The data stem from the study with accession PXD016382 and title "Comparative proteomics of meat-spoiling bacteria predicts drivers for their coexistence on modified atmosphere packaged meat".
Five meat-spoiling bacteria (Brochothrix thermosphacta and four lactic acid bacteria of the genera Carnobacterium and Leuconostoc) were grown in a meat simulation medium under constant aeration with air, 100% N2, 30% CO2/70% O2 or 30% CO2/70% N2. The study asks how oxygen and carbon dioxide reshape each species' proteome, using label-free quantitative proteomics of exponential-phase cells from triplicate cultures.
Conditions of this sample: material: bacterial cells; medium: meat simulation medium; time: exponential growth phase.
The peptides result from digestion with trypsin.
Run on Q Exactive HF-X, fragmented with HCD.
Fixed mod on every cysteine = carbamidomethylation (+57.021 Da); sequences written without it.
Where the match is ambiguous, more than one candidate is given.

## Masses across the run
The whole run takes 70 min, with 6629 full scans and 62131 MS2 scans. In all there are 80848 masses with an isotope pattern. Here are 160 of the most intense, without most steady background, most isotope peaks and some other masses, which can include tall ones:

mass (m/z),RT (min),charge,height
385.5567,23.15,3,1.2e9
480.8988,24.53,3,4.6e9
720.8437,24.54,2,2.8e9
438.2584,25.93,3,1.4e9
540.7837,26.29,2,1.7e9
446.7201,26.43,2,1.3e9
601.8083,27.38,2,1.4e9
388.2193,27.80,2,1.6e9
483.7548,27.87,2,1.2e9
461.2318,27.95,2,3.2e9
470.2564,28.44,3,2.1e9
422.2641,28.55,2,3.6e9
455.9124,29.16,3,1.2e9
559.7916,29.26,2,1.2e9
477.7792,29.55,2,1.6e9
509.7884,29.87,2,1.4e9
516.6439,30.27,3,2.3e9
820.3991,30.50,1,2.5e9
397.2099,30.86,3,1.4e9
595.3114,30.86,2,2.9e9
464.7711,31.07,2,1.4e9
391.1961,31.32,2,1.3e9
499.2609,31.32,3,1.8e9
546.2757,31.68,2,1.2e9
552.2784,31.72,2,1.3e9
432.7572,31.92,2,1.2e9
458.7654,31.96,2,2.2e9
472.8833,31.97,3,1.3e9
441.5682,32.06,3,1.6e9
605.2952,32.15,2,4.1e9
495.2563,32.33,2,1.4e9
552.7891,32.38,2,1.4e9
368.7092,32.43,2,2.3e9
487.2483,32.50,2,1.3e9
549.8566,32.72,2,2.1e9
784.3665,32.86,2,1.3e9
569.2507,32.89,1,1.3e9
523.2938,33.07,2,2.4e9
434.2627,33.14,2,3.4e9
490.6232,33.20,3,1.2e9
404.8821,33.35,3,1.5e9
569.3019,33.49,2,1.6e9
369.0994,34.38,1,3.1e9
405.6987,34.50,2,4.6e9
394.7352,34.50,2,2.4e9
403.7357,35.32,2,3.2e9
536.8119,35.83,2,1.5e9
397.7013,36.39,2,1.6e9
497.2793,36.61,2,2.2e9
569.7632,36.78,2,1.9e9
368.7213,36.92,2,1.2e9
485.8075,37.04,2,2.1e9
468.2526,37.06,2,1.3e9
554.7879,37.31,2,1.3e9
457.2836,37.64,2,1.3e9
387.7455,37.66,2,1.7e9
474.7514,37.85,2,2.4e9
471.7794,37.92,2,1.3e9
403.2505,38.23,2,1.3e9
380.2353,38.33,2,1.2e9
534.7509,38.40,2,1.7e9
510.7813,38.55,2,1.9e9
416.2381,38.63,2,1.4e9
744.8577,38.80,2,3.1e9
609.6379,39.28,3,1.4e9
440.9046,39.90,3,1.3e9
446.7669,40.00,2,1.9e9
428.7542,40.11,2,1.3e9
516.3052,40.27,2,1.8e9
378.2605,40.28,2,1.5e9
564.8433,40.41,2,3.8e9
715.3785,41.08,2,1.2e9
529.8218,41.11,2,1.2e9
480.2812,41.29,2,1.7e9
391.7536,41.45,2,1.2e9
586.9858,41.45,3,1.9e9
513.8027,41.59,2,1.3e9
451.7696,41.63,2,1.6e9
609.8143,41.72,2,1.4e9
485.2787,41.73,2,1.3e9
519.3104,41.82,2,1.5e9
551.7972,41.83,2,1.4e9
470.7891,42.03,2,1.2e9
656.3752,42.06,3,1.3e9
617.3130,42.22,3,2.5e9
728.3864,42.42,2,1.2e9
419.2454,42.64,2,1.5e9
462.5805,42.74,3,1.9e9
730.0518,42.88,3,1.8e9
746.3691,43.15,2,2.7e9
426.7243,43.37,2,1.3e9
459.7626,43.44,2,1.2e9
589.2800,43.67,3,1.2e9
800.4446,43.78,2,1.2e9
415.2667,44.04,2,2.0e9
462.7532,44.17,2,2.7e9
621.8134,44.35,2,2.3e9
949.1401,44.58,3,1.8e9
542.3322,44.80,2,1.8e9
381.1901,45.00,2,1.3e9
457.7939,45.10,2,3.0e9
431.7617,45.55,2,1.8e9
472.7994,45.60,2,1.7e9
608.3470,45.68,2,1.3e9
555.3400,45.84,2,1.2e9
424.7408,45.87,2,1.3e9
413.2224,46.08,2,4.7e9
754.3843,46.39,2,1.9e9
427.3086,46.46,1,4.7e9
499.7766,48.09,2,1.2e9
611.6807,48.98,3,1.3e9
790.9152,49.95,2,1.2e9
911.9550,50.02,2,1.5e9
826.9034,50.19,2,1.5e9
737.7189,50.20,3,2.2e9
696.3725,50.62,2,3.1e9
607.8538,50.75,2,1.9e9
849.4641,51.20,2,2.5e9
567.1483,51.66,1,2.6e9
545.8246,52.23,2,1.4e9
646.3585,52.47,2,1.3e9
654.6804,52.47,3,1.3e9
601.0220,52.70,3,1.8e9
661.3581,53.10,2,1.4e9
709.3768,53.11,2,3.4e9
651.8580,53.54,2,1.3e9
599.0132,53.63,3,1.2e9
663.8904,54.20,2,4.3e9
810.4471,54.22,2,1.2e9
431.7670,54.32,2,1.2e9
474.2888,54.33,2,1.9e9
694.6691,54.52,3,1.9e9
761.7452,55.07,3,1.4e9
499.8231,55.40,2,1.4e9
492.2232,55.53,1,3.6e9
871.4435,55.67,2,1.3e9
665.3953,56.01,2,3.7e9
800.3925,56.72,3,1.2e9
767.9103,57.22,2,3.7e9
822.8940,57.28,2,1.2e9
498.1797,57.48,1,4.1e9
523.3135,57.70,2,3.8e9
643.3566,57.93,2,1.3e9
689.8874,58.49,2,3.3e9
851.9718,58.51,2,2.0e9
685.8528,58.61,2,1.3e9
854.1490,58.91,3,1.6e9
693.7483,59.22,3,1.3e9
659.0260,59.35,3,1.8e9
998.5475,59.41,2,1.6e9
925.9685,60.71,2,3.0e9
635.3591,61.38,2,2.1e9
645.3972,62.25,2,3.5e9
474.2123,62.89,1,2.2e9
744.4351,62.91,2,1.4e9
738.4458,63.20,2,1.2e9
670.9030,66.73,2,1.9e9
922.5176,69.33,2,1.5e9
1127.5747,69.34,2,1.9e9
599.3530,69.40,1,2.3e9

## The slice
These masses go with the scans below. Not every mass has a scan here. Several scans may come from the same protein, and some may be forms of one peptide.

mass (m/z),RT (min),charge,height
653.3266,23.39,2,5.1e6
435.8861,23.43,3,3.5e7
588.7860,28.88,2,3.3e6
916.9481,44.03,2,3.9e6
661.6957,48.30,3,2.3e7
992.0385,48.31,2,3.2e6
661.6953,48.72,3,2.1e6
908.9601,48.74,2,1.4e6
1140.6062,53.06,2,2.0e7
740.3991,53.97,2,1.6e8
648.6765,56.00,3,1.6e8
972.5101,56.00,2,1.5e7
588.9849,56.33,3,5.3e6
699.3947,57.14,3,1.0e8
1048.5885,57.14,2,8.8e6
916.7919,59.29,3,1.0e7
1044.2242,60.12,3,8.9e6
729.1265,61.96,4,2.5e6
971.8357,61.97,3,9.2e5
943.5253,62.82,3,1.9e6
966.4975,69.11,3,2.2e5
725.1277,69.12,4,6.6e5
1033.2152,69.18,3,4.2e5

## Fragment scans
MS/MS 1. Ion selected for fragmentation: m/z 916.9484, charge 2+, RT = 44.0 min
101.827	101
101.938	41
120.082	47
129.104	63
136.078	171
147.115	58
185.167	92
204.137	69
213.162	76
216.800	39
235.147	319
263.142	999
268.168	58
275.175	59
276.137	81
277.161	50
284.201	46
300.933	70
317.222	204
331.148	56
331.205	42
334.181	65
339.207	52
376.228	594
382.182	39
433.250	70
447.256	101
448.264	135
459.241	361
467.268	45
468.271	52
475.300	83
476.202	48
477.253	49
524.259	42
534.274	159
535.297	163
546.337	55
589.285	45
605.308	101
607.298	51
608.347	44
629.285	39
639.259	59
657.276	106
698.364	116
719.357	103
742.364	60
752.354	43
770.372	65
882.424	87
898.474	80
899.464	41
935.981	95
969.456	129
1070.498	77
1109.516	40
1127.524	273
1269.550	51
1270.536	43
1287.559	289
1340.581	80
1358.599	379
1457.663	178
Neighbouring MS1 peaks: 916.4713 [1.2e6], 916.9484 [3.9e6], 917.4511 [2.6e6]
Possible peptides:
  VYIVACGTSYNAGW[Oxidation]AGK - 90%
From: Glutamine--fructose-6-phosphate aminotransferase [isomerizing] (glmS, A0AAW9JYT9)
Annotation: y1 at 147.115; y2 at 204.137; y3 at 275.175; y4 at 477.253; y5 at 534.274; y6 at 605.308; y7 at 719.357; y8 at 882.424; y9 at 969.456; y10 at 1070.498; y11 at 1127.524; y12 at 1287.559; y13 at 1358.599; y14 at 1457.663; b2 at 263.142; b3 at 376.228; b4 at 475.300; b5 at 546.337; y1-H2O at 129.104; y4-H2O at 459.241; y11-H2O at 1109.516; y12-H2O at 1269.550; y12-NH3 at 1270.536; y13-H2O at 1340.581; a2 at 235.147; IV-CO internal at 185.167; IV internal at 213.162; YI internal at 277.161; IVA internal at 284.201; VAC internal at 331.148; Imm-Y at 136.078

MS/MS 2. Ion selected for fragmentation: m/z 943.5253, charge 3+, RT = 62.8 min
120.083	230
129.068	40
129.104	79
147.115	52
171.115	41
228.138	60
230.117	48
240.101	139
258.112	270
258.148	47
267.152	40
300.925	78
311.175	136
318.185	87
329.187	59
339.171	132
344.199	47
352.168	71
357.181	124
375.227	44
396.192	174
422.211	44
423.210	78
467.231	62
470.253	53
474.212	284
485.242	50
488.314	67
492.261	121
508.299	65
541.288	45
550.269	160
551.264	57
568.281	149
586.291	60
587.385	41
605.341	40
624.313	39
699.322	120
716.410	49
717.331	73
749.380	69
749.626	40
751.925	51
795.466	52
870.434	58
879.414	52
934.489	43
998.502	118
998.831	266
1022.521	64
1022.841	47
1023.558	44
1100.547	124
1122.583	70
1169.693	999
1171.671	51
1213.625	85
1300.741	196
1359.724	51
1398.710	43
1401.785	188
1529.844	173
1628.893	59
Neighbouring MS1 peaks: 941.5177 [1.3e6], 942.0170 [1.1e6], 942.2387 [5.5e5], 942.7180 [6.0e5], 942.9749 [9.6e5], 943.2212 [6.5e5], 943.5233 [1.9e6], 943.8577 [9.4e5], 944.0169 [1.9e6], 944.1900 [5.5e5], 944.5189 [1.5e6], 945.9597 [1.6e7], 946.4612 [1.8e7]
Possible peptides:
  HGTIALIEEGTPVIAIITEESIAGHTR - 90%
From: Glutamine--fructose-6-phosphate aminotransferase [isomerizing] (glmS, A0AAW9JYT9)
Annotation: y4 at 470.253; y5 at 541.288; y8 at 870.434; y10 at 1100.547; y11 at 1213.625; b11 at 1122.583; b14++ at 716.410; b15++ at 751.925

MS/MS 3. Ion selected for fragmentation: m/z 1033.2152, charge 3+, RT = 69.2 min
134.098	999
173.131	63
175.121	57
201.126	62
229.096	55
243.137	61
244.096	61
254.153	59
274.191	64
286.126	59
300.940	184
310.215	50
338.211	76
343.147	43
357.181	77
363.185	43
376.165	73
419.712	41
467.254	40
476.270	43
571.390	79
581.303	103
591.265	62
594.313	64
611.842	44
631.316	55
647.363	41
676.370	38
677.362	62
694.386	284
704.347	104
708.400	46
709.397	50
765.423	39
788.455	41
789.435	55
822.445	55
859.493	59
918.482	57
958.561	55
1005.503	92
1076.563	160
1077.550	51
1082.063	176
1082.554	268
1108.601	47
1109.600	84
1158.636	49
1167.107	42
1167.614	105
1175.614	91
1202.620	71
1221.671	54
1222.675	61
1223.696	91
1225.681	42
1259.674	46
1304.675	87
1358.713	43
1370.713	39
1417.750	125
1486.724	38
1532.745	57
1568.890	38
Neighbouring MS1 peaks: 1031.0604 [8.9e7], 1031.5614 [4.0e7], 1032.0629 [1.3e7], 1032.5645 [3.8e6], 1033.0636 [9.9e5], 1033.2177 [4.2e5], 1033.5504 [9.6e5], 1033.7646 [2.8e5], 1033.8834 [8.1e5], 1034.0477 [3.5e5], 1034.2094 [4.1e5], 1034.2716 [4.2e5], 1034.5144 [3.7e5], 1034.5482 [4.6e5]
Possible peptides:
  [Gln->pyro-Glu]-QLIENLAGIPTEVHLSSEFGYNMPLLTK - 90%
From: Glutamine--fructose-6-phosphate aminotransferase [isomerizing] (glmS, A0AAW9JYT9)
Annotation: y5 at 571.390; y13 at 1486.724; y16++ at 918.482; y19++ at 1082.063; y21++ at 1167.107; y22++ at 1202.620; b3 at 338.211; b4 at 467.254; b5 at 581.303; b6 at 694.386; b7 at 765.423; b8 at 822.445; b6-H2O at 676.370; b6-NH3 at 677.362; a3 at 310.215; NMP internal at 343.147; IEN internal at 357.181; y21++ 13C at 1167.614
Probable second peptide in the scan: TVYDGILEVASEEALLMGR (2+), giving y1 at 175.121; b2 at 201.126; y3 at 363.185; y4 at 476.270; y7 at 789.435; y12 at 1304.675; y13 at 1417.750

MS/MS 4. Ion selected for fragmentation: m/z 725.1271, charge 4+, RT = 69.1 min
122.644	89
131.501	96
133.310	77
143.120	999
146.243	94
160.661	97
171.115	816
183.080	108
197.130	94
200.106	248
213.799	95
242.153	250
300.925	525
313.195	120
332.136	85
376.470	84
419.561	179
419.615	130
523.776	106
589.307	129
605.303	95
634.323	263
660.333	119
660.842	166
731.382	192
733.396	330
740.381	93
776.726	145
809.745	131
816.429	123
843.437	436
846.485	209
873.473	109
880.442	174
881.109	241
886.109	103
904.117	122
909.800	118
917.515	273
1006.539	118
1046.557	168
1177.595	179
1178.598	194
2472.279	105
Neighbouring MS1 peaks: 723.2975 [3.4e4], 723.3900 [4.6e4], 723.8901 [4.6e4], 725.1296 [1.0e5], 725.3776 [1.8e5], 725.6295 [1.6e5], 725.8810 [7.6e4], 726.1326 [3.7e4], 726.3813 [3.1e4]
Possible peptides:
  GLAQTVDMAHEIGIAAAAMEAIVSDKER - 99%
From: Glutamine--fructose-6-phosphate aminotransferase [isomerizing] (glmS, A0AAW9JYT9)
Annotation: y5 at 634.323; y6 at 733.396; y7 at 846.485; y8 at 917.515; y9 at 1046.557; y9++ at 523.776; y10 at 1177.595; y10++ at 589.307; y12++ at 660.333; y14++ at 731.382; y16++ at 816.429; y22+++ at 776.726; y23+++ at 809.745; y24+++ at 843.437; y25+++ at 886.109; y26+++ at 909.800; b2 at 171.115; b3 at 242.153; a2 at 143.120; AQ internal at 200.106; y10 13C at 1178.598

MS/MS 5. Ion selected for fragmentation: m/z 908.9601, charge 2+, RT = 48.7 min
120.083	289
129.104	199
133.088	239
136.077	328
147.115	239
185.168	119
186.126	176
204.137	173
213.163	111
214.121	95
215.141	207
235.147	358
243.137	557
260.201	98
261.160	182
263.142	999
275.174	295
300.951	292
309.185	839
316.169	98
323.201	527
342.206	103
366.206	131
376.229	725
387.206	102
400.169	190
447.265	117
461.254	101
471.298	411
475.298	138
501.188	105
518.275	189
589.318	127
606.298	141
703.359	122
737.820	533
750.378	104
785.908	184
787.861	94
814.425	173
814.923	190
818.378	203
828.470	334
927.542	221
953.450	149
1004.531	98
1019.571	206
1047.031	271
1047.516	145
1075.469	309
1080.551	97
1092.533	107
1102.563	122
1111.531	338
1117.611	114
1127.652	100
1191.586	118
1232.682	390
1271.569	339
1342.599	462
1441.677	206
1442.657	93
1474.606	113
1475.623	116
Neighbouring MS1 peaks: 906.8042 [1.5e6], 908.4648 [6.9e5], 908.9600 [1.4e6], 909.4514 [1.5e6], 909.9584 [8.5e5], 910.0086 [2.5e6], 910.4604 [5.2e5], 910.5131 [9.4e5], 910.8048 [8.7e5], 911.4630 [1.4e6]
Against scan 1, this peptide measures about 15.98 Da lighter. Recurring here: scan 1's b2, b3, b4, y1, y2 and y3. Moved by the same mass: that scan's y6 to 589.318, y11 to 1111.531, y12 to 1271.569, y13 to 1342.599, y14 to 1441.677.
Possible peptides:
  VYIVACGTSYNAGWAGK - 90%
From: Glutamine--fructose-6-phosphate aminotransferase [isomerizing] (glmS, A0AAW9JYT9)
Annotation: y1 at 147.115; y2 at 204.137; y3 at 275.174; y4 at 461.254; y5 at 518.275; y6 at 589.318; y7 at 703.359; y9 at 953.450; y11 at 1111.531; y12 at 1271.569; y13 at 1342.599; y14 at 1441.677; b2 at 263.142; b3 at 376.229; b4 at 475.298; y1-H2O at 129.104; y2-H2O at 186.126; a2 at 235.147; YIVA internal at 447.265; Imm-Y at 136.077

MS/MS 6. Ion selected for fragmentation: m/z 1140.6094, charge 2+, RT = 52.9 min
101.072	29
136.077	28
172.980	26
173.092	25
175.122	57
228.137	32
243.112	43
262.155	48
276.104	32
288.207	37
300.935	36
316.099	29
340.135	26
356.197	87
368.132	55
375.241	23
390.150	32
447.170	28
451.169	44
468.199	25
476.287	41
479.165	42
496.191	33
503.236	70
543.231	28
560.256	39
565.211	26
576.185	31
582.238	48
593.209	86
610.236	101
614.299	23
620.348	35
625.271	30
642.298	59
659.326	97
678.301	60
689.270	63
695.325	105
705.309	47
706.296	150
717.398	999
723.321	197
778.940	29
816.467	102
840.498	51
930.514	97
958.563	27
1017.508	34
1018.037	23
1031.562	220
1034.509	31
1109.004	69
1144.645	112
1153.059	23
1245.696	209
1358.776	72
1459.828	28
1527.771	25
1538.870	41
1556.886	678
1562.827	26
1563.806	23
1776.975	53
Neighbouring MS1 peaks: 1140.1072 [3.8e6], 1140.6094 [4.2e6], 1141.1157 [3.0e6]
Possible peptides:
  INQM[Oxidation]GYPTLTITNVPGSTLSR as its M+1 isotope - 99%
From: Glutamine--fructose-6-phosphate aminotransferase [isomerizing] (glmS, A0AAW9JYT9)
Annotation: y1 at 175.122; y2 at 262.155; y3 at 375.241; y4 at 476.287; y6 at 620.348; y7 at 717.398; y8 at 816.467; y9 at 930.514; y10 at 1031.562; y11 at 1144.645; y12 at 1245.696; y13 at 1358.776; y14 at 1459.828; y15 at 1556.886; y15++ at 778.940; y17 at 1776.975; b2 at 228.137; b3 at 356.197; b4 at 503.236; b5 at 560.256; b6 at 723.321; b9 at 1034.509; y15-H2O at 1538.870; b5-NH3 at 543.231; b6-CH4SO at 659.326; b6-H2O at 705.309; b6-NH3 at 706.296; a6 at 695.325; NQ internal at 243.112; QM[Oxidation] internal at 276.104; M[Oxidation]GY internal at 368.132; NQM[Oxidation] internal at 390.150; NQM[Oxidation]G internal at 447.170; QM[Oxidation]GY internal at 496.191; Imm-Q at 101.072; Imm-Y at 136.077

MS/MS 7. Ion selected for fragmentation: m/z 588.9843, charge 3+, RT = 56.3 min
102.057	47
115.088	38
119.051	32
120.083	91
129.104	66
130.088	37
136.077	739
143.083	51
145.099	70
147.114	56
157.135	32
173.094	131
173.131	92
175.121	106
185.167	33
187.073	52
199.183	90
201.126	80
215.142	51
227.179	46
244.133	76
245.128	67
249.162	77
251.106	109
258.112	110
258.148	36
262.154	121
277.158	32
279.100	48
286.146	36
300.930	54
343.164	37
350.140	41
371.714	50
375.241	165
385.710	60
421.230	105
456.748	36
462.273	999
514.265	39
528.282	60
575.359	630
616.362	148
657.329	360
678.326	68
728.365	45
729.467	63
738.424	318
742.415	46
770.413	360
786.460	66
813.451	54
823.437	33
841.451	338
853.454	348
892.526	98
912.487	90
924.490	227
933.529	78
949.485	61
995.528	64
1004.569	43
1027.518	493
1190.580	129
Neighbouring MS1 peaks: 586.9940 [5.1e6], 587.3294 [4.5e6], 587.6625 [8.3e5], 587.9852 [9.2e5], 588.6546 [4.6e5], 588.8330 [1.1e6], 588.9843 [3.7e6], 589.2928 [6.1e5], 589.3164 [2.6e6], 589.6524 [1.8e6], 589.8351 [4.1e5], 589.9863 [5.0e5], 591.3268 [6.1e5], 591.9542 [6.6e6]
Possible peptides:
  ERLEELAADYLSISR - 99%
From: Glutamine--fructose-6-phosphate aminotransferase [isomerizing] (glmS, A0AAW9JYT9)
Annotation: y1 at 175.121; y2 at 262.154; y3 at 375.241; y4 at 462.273; y5 at 575.359; y6 at 738.424; y7 at 853.454; y8 at 924.490; y9 at 995.528; b4 at 528.282; b5 at 657.329; b6 at 770.413; b6++ at 385.710; b7 at 841.451; b7++ at 421.230; b8 at 912.487; b8++ at 456.748; b9 at 1027.518; b9++ at 514.265; b10 at 1190.580; y2-NH3 at 245.128; b7-H2O at 823.437; a1 at 102.057; a6 at 742.415; a7 at 813.451; AA-CO internal at 115.088; AA internal at 143.083; LS-CO internal at 173.131; AD internal at 187.073; LS internal at 201.126; YL-CO internal at 249.162; DY-CO internal at 251.106; AAD internal at 258.112; YL internal at 277.158; DY internal at 279.100; ADY internal at 350.140; Imm-Y at 136.077
Probable second peptide in the scan: TAAFGLPMLQK (2+), giving y1 at 147.114; b2 at 173.094; b3 at 244.133; y7 at 786.460; y8 at 933.529; y9 at 1004.569

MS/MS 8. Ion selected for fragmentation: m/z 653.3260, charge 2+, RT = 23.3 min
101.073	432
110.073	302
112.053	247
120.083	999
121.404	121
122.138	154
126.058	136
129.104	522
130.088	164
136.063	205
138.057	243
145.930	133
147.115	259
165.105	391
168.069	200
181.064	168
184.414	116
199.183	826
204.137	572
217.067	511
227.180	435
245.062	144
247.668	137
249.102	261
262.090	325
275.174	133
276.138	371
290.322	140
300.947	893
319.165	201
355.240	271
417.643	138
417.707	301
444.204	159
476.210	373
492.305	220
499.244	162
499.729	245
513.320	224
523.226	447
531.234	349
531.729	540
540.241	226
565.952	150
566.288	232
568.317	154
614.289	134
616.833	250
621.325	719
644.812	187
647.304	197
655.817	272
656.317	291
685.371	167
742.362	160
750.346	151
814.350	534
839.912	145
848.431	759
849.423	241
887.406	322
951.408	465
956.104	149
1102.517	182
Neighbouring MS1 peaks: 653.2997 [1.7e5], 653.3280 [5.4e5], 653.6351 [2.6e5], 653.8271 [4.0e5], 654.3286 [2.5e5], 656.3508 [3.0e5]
Possible peptides:
  IIQHYQGM[Oxidation]DGK - 99%
From: Glutamine--fructose-6-phosphate aminotransferase [isomerizing] (glmS, A0AAW9JYT9)
Annotation: y1 at 147.115; y2 at 204.137; y3 at 319.165; y5 at 523.226; y7 at 814.350; y8 at 951.408; y8++ at 476.210; y9++ at 540.241; b2 at 227.180; b3 at 355.240; b4 at 492.305; b9 at 1102.517; y1-H2O at 129.104; y1-NH3 at 130.088; y9-H2O++ at 531.234; y9-NH3++ at 531.729; a2 at 199.183; p-CH4SO++ at 621.325; p-NH3++ at 644.812; Imm-Q at 101.073; Imm-H at 110.073

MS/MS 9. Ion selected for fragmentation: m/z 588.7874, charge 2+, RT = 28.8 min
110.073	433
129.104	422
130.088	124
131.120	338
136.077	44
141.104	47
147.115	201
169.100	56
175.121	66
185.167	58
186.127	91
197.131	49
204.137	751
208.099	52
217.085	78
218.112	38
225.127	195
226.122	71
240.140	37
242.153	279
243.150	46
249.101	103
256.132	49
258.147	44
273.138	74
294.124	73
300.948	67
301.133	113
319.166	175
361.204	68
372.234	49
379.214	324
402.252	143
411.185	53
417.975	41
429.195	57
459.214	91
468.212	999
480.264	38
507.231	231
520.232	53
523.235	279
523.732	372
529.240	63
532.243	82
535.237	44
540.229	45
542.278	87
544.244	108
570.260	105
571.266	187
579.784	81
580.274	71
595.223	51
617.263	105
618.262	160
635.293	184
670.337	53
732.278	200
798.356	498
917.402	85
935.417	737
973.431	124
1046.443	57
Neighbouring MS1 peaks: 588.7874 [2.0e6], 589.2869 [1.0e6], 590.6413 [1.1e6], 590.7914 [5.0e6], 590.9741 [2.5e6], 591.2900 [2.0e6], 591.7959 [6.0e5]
Against scan 8, the neutral mass is about 129.08 Da lighter. Shared peaks include scan 8's y1, y2 and y3. Shifted by that mass: scan 8's b9 to 973.431 (b8 here).
Possible peptides:
  IQHYQGMDGK - 99%
From: Glutamine--fructose-6-phosphate aminotransferase [isomerizing] (glmS, A0AAW9JYT9)
Annotation: y1 at 147.115; y2 at 204.137; y3 at 319.166; y5 at 507.231; y6 at 635.293; y7 at 798.356; y8 at 935.417; y8++ at 468.212; y9++ at 532.243; b2 at 242.153; b3 at 379.214; b4 at 542.278; b5 at 670.337; b8 at 973.431; y1-H2O at 129.104; y1-NH3 at 130.088; y2-H2O at 186.127; y6-NH3 at 618.262; y8-H2O at 917.402; y9-NH3 at 1046.443; y9-H2O++ at 523.235; y9-NH3++ at 523.732; b2-NH3 at 225.127; b3-H2O at 361.204; p-H2O++ at 579.784; p-NH3++ at 580.274; HY-CO internal at 273.138; HY internal at 301.133; QHY internal at 429.195; Imm-H at 110.073; Imm-Y at 136.077

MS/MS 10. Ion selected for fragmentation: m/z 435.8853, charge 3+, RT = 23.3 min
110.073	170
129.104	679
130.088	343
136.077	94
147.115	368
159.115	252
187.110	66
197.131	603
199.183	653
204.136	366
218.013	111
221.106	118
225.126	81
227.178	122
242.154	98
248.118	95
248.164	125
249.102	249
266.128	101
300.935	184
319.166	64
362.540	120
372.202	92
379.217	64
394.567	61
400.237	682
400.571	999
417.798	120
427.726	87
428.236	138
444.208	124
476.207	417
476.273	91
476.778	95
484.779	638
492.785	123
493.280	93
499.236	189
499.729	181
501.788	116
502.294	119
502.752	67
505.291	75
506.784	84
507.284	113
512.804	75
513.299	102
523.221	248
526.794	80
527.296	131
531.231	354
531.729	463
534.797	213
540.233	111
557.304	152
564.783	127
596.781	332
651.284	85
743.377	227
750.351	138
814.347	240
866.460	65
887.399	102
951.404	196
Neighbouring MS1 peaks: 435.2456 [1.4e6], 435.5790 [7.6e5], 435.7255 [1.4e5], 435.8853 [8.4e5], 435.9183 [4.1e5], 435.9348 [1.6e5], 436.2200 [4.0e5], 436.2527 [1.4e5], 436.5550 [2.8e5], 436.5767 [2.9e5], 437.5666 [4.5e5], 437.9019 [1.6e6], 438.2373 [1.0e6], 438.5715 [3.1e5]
Same neutral mass as scan 8, at another charge and at about the same time. The peaks in common include that scan's y1, y2, y3, y5, y7, y8, y8++ and y9++.
Possible peptides:
  IIQHYQGM[Oxidation]DGK - 99%
From: Glutamine--fructose-6-phosphate aminotransferase [isomerizing] (glmS, A0AAW9JYT9)
Annotation: y1 at 147.115; y2 at 204.136; y3 at 319.166; y5 at 523.221; y6 at 651.284; y7 at 814.347; y8 at 951.404; y8++ at 476.207; y9++ at 540.233; y10++ at 596.781; b2 at 227.178; y1-H2O at 129.104; y1-NH3 at 130.088; y2-NH3 at 187.110; y7-CH4SO at 750.351; y8-CH4SO++ at 444.208; y9-H2O++ at 531.231; y9-NH3++ at 531.729; y10-CH4SO++ at 564.783; a2 at 199.183; Imm-H at 110.073; Imm-Y at 136.077

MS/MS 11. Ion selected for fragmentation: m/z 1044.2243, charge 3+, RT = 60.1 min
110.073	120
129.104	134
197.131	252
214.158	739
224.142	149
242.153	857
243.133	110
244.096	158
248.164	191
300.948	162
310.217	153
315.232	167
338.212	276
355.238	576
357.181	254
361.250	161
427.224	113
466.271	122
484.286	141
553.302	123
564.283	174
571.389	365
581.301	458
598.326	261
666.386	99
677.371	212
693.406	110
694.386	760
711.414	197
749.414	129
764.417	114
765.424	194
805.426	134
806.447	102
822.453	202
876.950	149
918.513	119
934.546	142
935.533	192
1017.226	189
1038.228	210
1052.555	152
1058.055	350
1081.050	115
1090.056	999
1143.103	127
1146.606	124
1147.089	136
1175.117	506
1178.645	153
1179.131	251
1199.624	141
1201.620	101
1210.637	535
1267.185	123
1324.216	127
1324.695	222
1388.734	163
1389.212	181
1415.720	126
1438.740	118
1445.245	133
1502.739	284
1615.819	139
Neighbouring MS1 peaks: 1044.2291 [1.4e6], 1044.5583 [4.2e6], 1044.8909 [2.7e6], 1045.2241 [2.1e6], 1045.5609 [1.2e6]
Possible peptides:
  QLIENLAGIPTEVHLSSEFGYNM[Oxidation]PLLTK - 99%
From: Glutamine--fructose-6-phosphate aminotransferase [isomerizing] (glmS, A0AAW9JYT9)
Annotation: y2 at 248.164; y3 at 361.250; y5 at 571.389; y9 at 1052.555; y10 at 1199.624; y12 at 1415.720; y13 at 1502.739; y14 at 1615.819; y15++ at 876.950; y19++ at 1090.056; y20++ at 1146.606; y21++ at 1175.117; y22++ at 1210.637; y23++ at 1267.185; y26++ at 1445.245; b2 at 242.153; b3 at 355.238; b4 at 484.286; b5 at 598.326; b6 at 711.414; y1-H2O at 129.104; y13-CH4SO at 1438.740; y19-CH4SO++ at 1058.055; y19-H2O++ at 1081.050; y21-CH4SO++ at 1143.103; y22-H2O++ at 1201.620; b2-H2O at 224.142; b3-NH3 at 338.212; b4-H2O at 466.271; b5-NH3 at 581.301; b6-H2O at 693.406; b6-NH3 at 694.386; b7-NH3 at 765.424; b8-NH3 at 822.453; b9-H2O at 934.546; b9-NH3 at 935.533; b14-H2O++ at 749.414; b15-NH3++ at 806.447; a2 at 214.158; p-H2O+++ at 1038.228; EN internal at 244.096; IEN internal at 357.181; PTEV internal at 427.224; PTEVH internal at 564.283; PTEVHL internal at 677.371; Imm-H at 110.073

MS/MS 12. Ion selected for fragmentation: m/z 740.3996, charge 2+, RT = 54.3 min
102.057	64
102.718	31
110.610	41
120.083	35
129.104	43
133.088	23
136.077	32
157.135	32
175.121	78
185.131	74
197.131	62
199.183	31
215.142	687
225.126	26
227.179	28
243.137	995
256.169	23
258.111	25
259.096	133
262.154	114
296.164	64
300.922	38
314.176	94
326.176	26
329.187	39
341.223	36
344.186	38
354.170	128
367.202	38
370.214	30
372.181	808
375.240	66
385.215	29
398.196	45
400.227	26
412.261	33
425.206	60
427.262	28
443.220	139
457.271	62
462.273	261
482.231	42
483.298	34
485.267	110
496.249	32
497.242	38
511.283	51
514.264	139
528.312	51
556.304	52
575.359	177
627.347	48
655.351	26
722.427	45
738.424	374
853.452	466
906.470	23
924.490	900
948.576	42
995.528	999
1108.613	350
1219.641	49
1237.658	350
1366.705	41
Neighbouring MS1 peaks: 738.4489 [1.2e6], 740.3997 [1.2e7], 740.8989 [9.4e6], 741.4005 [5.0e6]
Against scan 7, this peptide measures about 285.15 Da lighter. The peaks in common include that scan's y2, y3, y4, y5, y6, y7, y8 and y9. Moved by the same mass: scan 7's b4 to 243.137 (b2 here), b5 to 372.181 (b3 here), b6 to 485.267 (b4 here), b7 to 556.304 (b5 here), b8 to 627.347 (b6 here).
Possible peptides:
  LEELAADYLSISR - 99%
From: Glutamine--fructose-6-phosphate aminotransferase [isomerizing] (glmS, A0AAW9JYT9)
Annotation: y1 at 175.121; y2 at 262.154; y3 at 375.240; y4 at 462.273; y5 at 575.359; y6 at 738.424; y7 at 853.452; y8 at 924.490; y9 at 995.528; y10 at 1108.613; y11 at 1237.658; y12 at 1366.705; b2 at 243.137; b3 at 372.181; b4 at 485.267; b5 at 556.304; b6 at 627.347; y11-H2O at 1219.641; b2-H2O at 225.126; b3-H2O at 354.170; a2 at 215.142; a3 at 344.186; a4 at 457.271; a5 at 528.312; LA-CO internal at 157.135; LA internal at 185.131; LAA internal at 256.169; AAD internal at 258.111; EE internal at 259.096; ELA-H2O internal at 296.164; ELA internal at 314.176; ELAA internal at 385.215; EELA internal at 443.220; Imm-E at 102.057; Imm-Y at 136.077

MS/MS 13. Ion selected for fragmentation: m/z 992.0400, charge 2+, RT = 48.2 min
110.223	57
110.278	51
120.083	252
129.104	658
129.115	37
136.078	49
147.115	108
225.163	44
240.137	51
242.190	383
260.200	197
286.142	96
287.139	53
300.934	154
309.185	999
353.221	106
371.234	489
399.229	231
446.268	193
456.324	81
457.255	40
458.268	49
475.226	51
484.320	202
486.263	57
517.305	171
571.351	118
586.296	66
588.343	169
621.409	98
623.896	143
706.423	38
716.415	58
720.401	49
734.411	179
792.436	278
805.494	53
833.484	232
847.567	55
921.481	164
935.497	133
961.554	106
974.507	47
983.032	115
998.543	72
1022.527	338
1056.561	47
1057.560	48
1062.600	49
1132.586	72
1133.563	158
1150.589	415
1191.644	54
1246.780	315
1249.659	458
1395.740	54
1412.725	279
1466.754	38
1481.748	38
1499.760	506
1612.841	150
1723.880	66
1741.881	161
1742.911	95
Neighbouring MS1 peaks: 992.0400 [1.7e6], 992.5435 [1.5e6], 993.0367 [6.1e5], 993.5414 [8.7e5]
Possible peptides:
  LKEISYVQTEGFAAGELK - 99%
From: Glutamine--fructose-6-phosphate aminotransferase [isomerizing] (glmS, A0AAW9JYT9)
Annotation: y1 at 147.115; y2 at 260.200; y4 at 446.268; y5 at 517.305; y6 at 588.343; y8 at 792.436; y9 at 921.481; y10 at 1022.527; y11 at 1150.589; y12 at 1249.659; y13 at 1412.725; y14 at 1499.760; y15 at 1612.841; y16 at 1741.881; y17++ at 935.497; b2 at 242.190; b3 at 371.234; b4 at 484.320; b5 at 571.351; b6 at 734.411; b7 at 833.484; b8 at 961.554; b9 at 1062.600; b10 at 1191.644; b12 at 1395.740; b16 at 1723.880; y1-H2O at 129.104; y11-H2O at 1132.586; y11-NH3 at 1133.563; y14-H2O at 1481.748; b2-NH3 at 225.163; b3-H2O at 353.221; b6-H2O at 716.415; a4 at 456.324; a6 at 706.423; a7 at 805.494; p-H2O++ at 983.032; KEIS internal at 458.268; Imm-F at 120.083; Imm-Y at 136.078

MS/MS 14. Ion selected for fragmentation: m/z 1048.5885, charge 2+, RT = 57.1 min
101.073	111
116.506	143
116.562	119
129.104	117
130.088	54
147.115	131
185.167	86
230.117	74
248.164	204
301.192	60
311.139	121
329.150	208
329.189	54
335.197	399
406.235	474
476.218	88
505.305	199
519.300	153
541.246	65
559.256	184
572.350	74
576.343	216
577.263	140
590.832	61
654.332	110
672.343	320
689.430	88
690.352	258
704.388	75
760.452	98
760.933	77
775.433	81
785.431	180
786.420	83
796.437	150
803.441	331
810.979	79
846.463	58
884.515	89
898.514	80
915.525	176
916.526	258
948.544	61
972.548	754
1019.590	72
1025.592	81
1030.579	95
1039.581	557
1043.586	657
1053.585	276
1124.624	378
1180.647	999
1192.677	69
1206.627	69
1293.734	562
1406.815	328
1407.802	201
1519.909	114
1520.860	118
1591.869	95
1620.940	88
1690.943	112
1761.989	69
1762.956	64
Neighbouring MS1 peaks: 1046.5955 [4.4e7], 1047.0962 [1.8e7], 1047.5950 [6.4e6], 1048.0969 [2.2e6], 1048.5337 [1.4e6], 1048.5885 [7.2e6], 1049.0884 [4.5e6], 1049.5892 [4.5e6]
Possible peptides:
  EAQFTLLLHAGPEIAVASTK - 99%
From: Glutamine--fructose-6-phosphate aminotransferase [isomerizing] (glmS, A0AAW9JYT9)
Annotation: y1 at 147.115; y2 at 248.164; y3 at 335.197; y4 at 406.235; y5 at 505.305; y6 at 576.343; y7 at 689.430; y9 at 915.525; y10 at 972.548; y11 at 1043.586; y12 at 1180.647; y12++ at 590.832; y13 at 1293.734; y14 at 1406.815; y15 at 1519.909; y15++ at 760.452; y16 at 1620.940; y16++ at 810.979; y17++ at 884.515; y18++ at 948.544; b3 at 329.150; b4 at 476.218; b6 at 690.352; b7 at 803.441; b8 at 916.526; b9 at 1053.585; b10 at 1124.624; b15 at 1591.869; b15++ at 796.437; b16 at 1690.943; b17 at 1761.989; y1-H2O at 129.104; y1-NH3 at 130.088; b3-H2O at 311.139; b5-H2O at 559.256; b6-H2O at 672.343; b7-H2O at 785.431; b7-NH3 at 786.420; b8-H2O at 898.514; a9 at 1025.592; p-H2O++ at 1039.581; AVAS internal at 329.189; Imm-Q at 101.073

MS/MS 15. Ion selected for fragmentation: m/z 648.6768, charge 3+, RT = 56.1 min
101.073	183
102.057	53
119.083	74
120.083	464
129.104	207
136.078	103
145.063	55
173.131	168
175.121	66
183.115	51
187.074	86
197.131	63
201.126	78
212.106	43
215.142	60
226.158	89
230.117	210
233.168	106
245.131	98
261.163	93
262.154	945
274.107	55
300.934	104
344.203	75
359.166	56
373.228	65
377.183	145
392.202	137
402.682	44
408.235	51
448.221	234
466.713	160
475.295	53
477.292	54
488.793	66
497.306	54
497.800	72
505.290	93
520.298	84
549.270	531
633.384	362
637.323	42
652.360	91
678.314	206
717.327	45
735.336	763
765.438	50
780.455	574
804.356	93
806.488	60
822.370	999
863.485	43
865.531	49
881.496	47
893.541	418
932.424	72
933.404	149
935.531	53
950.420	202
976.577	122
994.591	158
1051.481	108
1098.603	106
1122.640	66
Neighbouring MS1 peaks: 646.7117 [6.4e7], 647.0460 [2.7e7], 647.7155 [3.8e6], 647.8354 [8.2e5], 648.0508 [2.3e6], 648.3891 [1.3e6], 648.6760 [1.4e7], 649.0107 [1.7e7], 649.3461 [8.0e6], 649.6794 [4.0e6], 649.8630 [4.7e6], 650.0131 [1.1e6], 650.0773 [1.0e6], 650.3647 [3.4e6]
Possible peptides:
  KPFFIFLTQSGETADSR - 99%
From: Glutamine--fructose-6-phosphate aminotransferase [isomerizing] (glmS, A0AAW9JYT9)
Annotation: y1 at 175.121; y2 at 262.154; y3 at 377.183; y4 at 448.221; y5 at 549.270; y6 at 678.314; y7 at 735.336; y8 at 822.370; y10 at 1051.481; b2 at 226.158; b3 at 373.228; b4 at 520.298; b5 at 633.384; b6 at 780.455; b7 at 893.541; b8 at 994.591; b8++ at 497.800; b9 at 1122.640; y2-NH3 at 245.131; y7-H2O at 717.327; y8-H2O at 804.356; y8-H2O++ at 402.682; y9-H2O at 932.424; y9-NH3 at 933.404; y9-H2O++ at 466.713; b8-H2O at 976.577; b8-H2O++ at 488.793; SG internal at 145.063; GE internal at 187.074; LT-H2O internal at 197.131; TQ-H2O internal at 212.106; LT internal at 215.142; TQ internal at 230.117; FI-CO internal at 233.168; FI internal at 261.163; SGE internal at 274.107; PFF internal at 392.202; FFI internal at 408.235; IFLT internal at 475.295; PFFI internal at 505.290; PFFIF internal at 652.360; Imm-Q at 101.073; Imm-E at 102.057; Imm-F at 120.083

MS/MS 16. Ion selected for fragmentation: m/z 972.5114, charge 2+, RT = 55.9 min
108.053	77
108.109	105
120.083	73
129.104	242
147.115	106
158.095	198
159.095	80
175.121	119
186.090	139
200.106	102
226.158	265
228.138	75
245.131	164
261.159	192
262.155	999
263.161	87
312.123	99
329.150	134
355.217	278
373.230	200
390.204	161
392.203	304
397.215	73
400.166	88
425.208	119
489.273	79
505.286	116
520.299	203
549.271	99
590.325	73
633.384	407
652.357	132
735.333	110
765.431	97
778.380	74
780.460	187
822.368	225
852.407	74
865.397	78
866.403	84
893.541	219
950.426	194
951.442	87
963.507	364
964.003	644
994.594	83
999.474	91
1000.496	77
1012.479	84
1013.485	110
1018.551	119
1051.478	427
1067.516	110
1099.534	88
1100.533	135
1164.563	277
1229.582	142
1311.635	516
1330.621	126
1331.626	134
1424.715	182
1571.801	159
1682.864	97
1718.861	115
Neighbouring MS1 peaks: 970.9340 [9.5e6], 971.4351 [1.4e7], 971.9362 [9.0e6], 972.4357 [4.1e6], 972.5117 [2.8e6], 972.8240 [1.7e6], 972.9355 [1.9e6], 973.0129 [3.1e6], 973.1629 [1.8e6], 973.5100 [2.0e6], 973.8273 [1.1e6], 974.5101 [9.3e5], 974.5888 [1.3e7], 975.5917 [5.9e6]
The same neutral mass as scan 15, at another charge and at about the same time. The peaks in common include that scan's b7, b8, y1, y2, y5, y7, y8 and y10.
Possible peptides:
  KPFFIFLTQSGETADSR - 99%
From: Glutamine--fructose-6-phosphate aminotransferase [isomerizing] (glmS, A0AAW9JYT9)
Annotation: y1 at 175.121; y2 at 262.155; y5 at 549.271; y7 at 735.333; y8 at 822.368; y9 at 950.426; y10 at 1051.478; y11 at 1164.563; y12 at 1311.635; y13 at 1424.715; y14 at 1571.801; y15 at 1718.861; b2 at 226.158; b3 at 373.230; b4 at 520.299; b5 at 633.384; b6 at 780.460; b7 at 893.541; b8 at 994.594; b15 at 1682.864; y1-NH3 at 158.095; y2-NH3 at 245.131; b3-H2O at 355.217; p-H2O++ at 963.507; p-NH3++ at 964.003; PFF internal at 392.203; PFFI internal at 505.286; PFFIF internal at 652.357; Imm-F at 120.083

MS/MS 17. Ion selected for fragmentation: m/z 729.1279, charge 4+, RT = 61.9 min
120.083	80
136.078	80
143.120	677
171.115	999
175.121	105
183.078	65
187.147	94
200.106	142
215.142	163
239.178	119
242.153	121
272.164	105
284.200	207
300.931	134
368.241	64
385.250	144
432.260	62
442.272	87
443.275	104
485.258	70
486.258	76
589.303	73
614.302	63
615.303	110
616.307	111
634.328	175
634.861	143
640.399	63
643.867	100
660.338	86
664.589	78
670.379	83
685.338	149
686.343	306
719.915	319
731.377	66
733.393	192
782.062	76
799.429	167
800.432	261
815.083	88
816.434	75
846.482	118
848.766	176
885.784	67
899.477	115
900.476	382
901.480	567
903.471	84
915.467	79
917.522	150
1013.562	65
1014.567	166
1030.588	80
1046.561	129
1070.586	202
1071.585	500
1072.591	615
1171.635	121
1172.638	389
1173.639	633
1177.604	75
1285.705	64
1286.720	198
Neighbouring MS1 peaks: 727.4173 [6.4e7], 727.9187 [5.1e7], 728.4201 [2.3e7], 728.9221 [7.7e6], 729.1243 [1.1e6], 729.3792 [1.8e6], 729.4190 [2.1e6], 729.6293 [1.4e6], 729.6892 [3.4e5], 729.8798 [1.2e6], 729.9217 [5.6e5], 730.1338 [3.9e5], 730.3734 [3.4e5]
Compared with scan 4, the neutral mass is about 16.00 Da heavier. The peaks in common include scan 4's y7, y8, y9, y10, y10++, y12++, y14++ and y16++. Moved by the same mass, divided by the ion's charge: that scan's y22+++ to 782.062, y23+++ to 815.083, y24+++ to 848.766.
Possible peptides:
  GLAQTVDM[Oxidation]AHEIGIAAAAMEAIVSDKER - 99%
From: Glutamine--fructose-6-phosphate aminotransferase [isomerizing] (glmS, A0AAW9JYT9)
Annotation: y1 at 175.121; y3 at 432.260; y5 at 634.328; y6 at 733.393; y7 at 846.482; y8 at 917.522; y9 at 1046.561; y10 at 1177.604; y10++ at 589.303; y12++ at 660.338; y14++ at 731.377; y16++ at 816.434; y22+++ at 782.062; y23+++ at 815.083; y24+++ at 848.766; b2 at 171.115; b3 at 242.153; y5-H2O at 616.307; y8-NH3 at 900.476; a2 at 143.120; IGI internal at 284.200

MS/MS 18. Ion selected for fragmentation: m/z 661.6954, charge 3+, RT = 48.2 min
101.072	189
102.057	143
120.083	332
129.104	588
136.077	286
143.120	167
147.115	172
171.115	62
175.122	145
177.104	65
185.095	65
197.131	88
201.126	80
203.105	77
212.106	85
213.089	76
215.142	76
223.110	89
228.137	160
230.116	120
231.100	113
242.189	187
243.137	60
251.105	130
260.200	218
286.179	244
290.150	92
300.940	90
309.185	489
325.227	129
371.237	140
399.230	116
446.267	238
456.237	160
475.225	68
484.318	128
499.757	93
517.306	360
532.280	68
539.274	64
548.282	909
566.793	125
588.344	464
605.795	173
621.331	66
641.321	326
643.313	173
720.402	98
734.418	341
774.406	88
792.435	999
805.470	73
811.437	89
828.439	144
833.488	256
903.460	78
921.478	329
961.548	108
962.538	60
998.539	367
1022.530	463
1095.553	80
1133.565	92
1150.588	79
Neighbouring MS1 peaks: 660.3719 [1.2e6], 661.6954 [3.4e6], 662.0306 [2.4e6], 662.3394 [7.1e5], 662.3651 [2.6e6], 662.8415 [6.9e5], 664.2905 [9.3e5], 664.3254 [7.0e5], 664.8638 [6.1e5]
The same neutral mass as scan 13, at another charge and at about the same time. Recurring here: that scan's y2, y4, y5, y6, y8, y9, y10 and y11.
Possible peptides:
  LKEISYVQTEGFAAGELK - 99%
From: Glutamine--fructose-6-phosphate aminotransferase [isomerizing] (glmS, A0AAW9JYT9)
Annotation: y1 at 147.115; y2 at 260.200; y4 at 446.267; y5 at 517.306; y6 at 588.344; y8 at 792.435; y9 at 921.478; y10 at 1022.530; y11 at 1150.588; b2 at 242.189; b3 at 371.237; b4 at 484.318; b5++ at 286.179; b6 at 734.418; b7 at 833.488; b8 at 961.548; y1-H2O at 129.104; y11-NH3 at 1133.565; y11-H2O++ at 566.793; IS internal at 201.126; TE-CO internal at 203.105; QT-H2O internal at 212.106; TE-H2O internal at 213.089; EI-CO internal at 215.142; SY-CO internal at 223.110; VQ internal at 228.137; QT internal at 230.116; TE internal at 231.100; EI internal at 243.137; SY internal at 251.105; Imm-Q at 101.072; Imm-E at 102.057; Imm-F at 120.083; Imm-Y at 136.077

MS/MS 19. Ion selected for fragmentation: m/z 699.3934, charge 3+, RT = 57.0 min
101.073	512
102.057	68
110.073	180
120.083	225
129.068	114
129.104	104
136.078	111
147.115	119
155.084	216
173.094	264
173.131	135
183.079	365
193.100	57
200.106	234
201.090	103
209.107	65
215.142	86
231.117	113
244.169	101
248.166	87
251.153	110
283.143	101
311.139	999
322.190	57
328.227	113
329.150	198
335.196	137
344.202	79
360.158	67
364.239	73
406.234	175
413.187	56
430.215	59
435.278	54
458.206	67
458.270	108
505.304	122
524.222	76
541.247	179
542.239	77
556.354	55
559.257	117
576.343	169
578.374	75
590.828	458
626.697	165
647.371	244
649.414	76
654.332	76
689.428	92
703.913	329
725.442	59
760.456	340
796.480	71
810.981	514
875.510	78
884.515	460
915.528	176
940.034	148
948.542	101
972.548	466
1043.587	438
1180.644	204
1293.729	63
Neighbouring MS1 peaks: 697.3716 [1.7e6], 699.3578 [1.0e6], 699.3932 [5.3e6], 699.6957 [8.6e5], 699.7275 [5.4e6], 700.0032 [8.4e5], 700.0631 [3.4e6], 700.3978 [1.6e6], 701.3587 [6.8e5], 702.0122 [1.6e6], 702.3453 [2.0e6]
Same neutral mass as scan 14, in a different charge state and at about the same time. Shared peaks include scan 14's y11, y12, y12++, y13, y15++, y16++, y17++ and y18++.
Possible peptides:
  EAQFTLLLHAGPEIAVASTK - 99%
From: Glutamine--fructose-6-phosphate aminotransferase [isomerizing] (glmS, A0AAW9JYT9)
Annotation: y1 at 147.115; y2 at 248.166; y3 at 335.196; y4 at 406.234; y5 at 505.304; y6 at 576.343; y7 at 689.428; y9 at 915.528; y9++ at 458.270; y10 at 972.548; y11 at 1043.587; y12 at 1180.644; y12++ at 590.828; y13 at 1293.729; y13++ at 647.371; y14++ at 703.913; y15++ at 760.456; y16++ at 810.981; y17++ at 884.515; y18++ at 948.542; b2 at 201.090; b3 at 329.150; y1-H2O at 129.104; y17-H2O++ at 875.510; y18-NH3++ at 940.034; b2-H2O at 183.079; b3-H2O at 311.139; b4-H2O at 458.206; b5-H2O at 559.257; a1 at 102.057; a2 at 173.094; AG internal at 129.068; GP internal at 155.084; AQ internal at 200.106; HA internal at 209.107; TL internal at 215.142; LH internal at 251.153; LHA internal at 322.190; TLL internal at 328.227; LLH internal at 364.239; LLHA internal at 435.278; Imm-Q at 101.073; Imm-H at 110.073; Imm-F at 120.083

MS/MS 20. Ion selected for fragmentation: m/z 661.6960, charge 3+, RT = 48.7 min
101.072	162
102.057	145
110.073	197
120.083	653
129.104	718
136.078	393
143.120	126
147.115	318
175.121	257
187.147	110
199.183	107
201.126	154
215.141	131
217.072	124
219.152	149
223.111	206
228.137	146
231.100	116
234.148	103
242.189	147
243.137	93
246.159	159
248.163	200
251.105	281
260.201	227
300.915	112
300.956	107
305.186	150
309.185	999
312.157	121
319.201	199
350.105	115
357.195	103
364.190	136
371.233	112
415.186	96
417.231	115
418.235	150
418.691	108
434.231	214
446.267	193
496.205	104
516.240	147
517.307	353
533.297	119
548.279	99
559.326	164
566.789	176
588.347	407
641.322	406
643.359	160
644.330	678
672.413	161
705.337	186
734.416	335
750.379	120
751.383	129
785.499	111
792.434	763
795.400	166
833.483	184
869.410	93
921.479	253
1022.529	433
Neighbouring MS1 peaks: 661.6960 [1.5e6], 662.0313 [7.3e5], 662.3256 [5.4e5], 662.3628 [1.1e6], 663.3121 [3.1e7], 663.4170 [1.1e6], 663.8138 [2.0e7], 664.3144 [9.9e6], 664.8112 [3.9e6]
Same neutral mass as scan 13, in a different charge state and at about the same time. The peaks in common include that scan's y1, y2, y4, y5, y6, y8, y9 and y10.
Possible peptides:
  LKEISYVQTEGFAAGELK - 99%
From: Glutamine--fructose-6-phosphate aminotransferase [isomerizing] (glmS, A0AAW9JYT9)
Annotation: y1 at 147.115; y2 at 260.201; y4 at 446.267; y5 at 517.307; y6 at 588.347; y8 at 792.434; y9 at 921.479; y10 at 1022.529; y14++ at 750.379; b2 at 242.189; b3 at 371.233; b6 at 734.416; b7 at 833.483; y1-H2O at 129.104; y11-H2O++ at 566.789; b4-NH3++ at 234.148; ISY internal at 364.190; Imm-Q at 101.072; Imm-E at 102.057; Imm-F at 120.083; Imm-Y at 136.078

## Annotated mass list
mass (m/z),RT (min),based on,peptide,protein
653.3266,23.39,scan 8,IIQHYQGM[Oxidation]DGK,glmS
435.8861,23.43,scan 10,IIQHYQGM[Oxidation]DGK,glmS
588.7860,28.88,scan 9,IQHYQGMDGK,glmS
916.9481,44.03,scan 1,VYIVACGTSYNAGW[Oxidation]AGK,glmS
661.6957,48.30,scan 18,LKEISYVQTEGFAAGELK,glmS
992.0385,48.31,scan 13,LKEISYVQTEGFAAGELK,glmS
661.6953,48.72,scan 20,LKEISYVQTEGFAAGELK,glmS
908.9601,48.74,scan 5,VYIVACGTSYNAGWAGK,glmS
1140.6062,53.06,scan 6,INQM[Oxidation]GYPTLTITNVPGSTLSR as its M+1 isotope,glmS
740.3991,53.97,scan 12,LEELAADYLSISR,glmS
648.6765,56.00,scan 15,KPFFIFLTQSGETADSR,glmS
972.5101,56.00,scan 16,KPFFIFLTQSGETADSR,glmS
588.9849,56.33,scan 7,ERLEELAADYLSISR,glmS
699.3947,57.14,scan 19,EAQFTLLLHAGPEIAVASTK,glmS
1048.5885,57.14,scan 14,EAQFTLLLHAGPEIAVASTK,glmS
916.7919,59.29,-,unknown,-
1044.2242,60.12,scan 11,QLIENLAGIPTEVHLSSEFGYNM[Oxidation]PLLTK,glmS
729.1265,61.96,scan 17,GLAQTVDM[Oxidation]AHEIGIAAAAMEAIVSDKER,glmS
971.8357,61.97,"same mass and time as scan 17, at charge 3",GLAQTVDM[Oxidation]AHEIGIAAAAMEAIVSDKER,glmS
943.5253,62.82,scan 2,HGTIALIEEGTPVIAIITEESIAGHTR,glmS
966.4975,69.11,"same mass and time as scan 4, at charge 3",GLAQTVDMAHEIGIAAAAMEAIVSDKER,glmS
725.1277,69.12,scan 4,GLAQTVDMAHEIGIAAAAMEAIVSDKER,glmS
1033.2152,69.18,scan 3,[Gln->pyro-Glu]-QLIENLAGIPTEVHLSSEFGYNMPLLTK,glmS

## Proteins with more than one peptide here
- Scans 1, 2, 3, 4, 5, 6, 7, 8, 9, 10, 11, 12, 13, 14, 15, 16, 17, 18, 19 and 20: 12 peptides of Glutamine--fructose-6-phosphate aminotransferase [isomerizing] (glmS, A0AAW9JYT9). These scans cover residues 268-278, 295-356, 362-402, 423-463 and 484-528 of its 602 residues.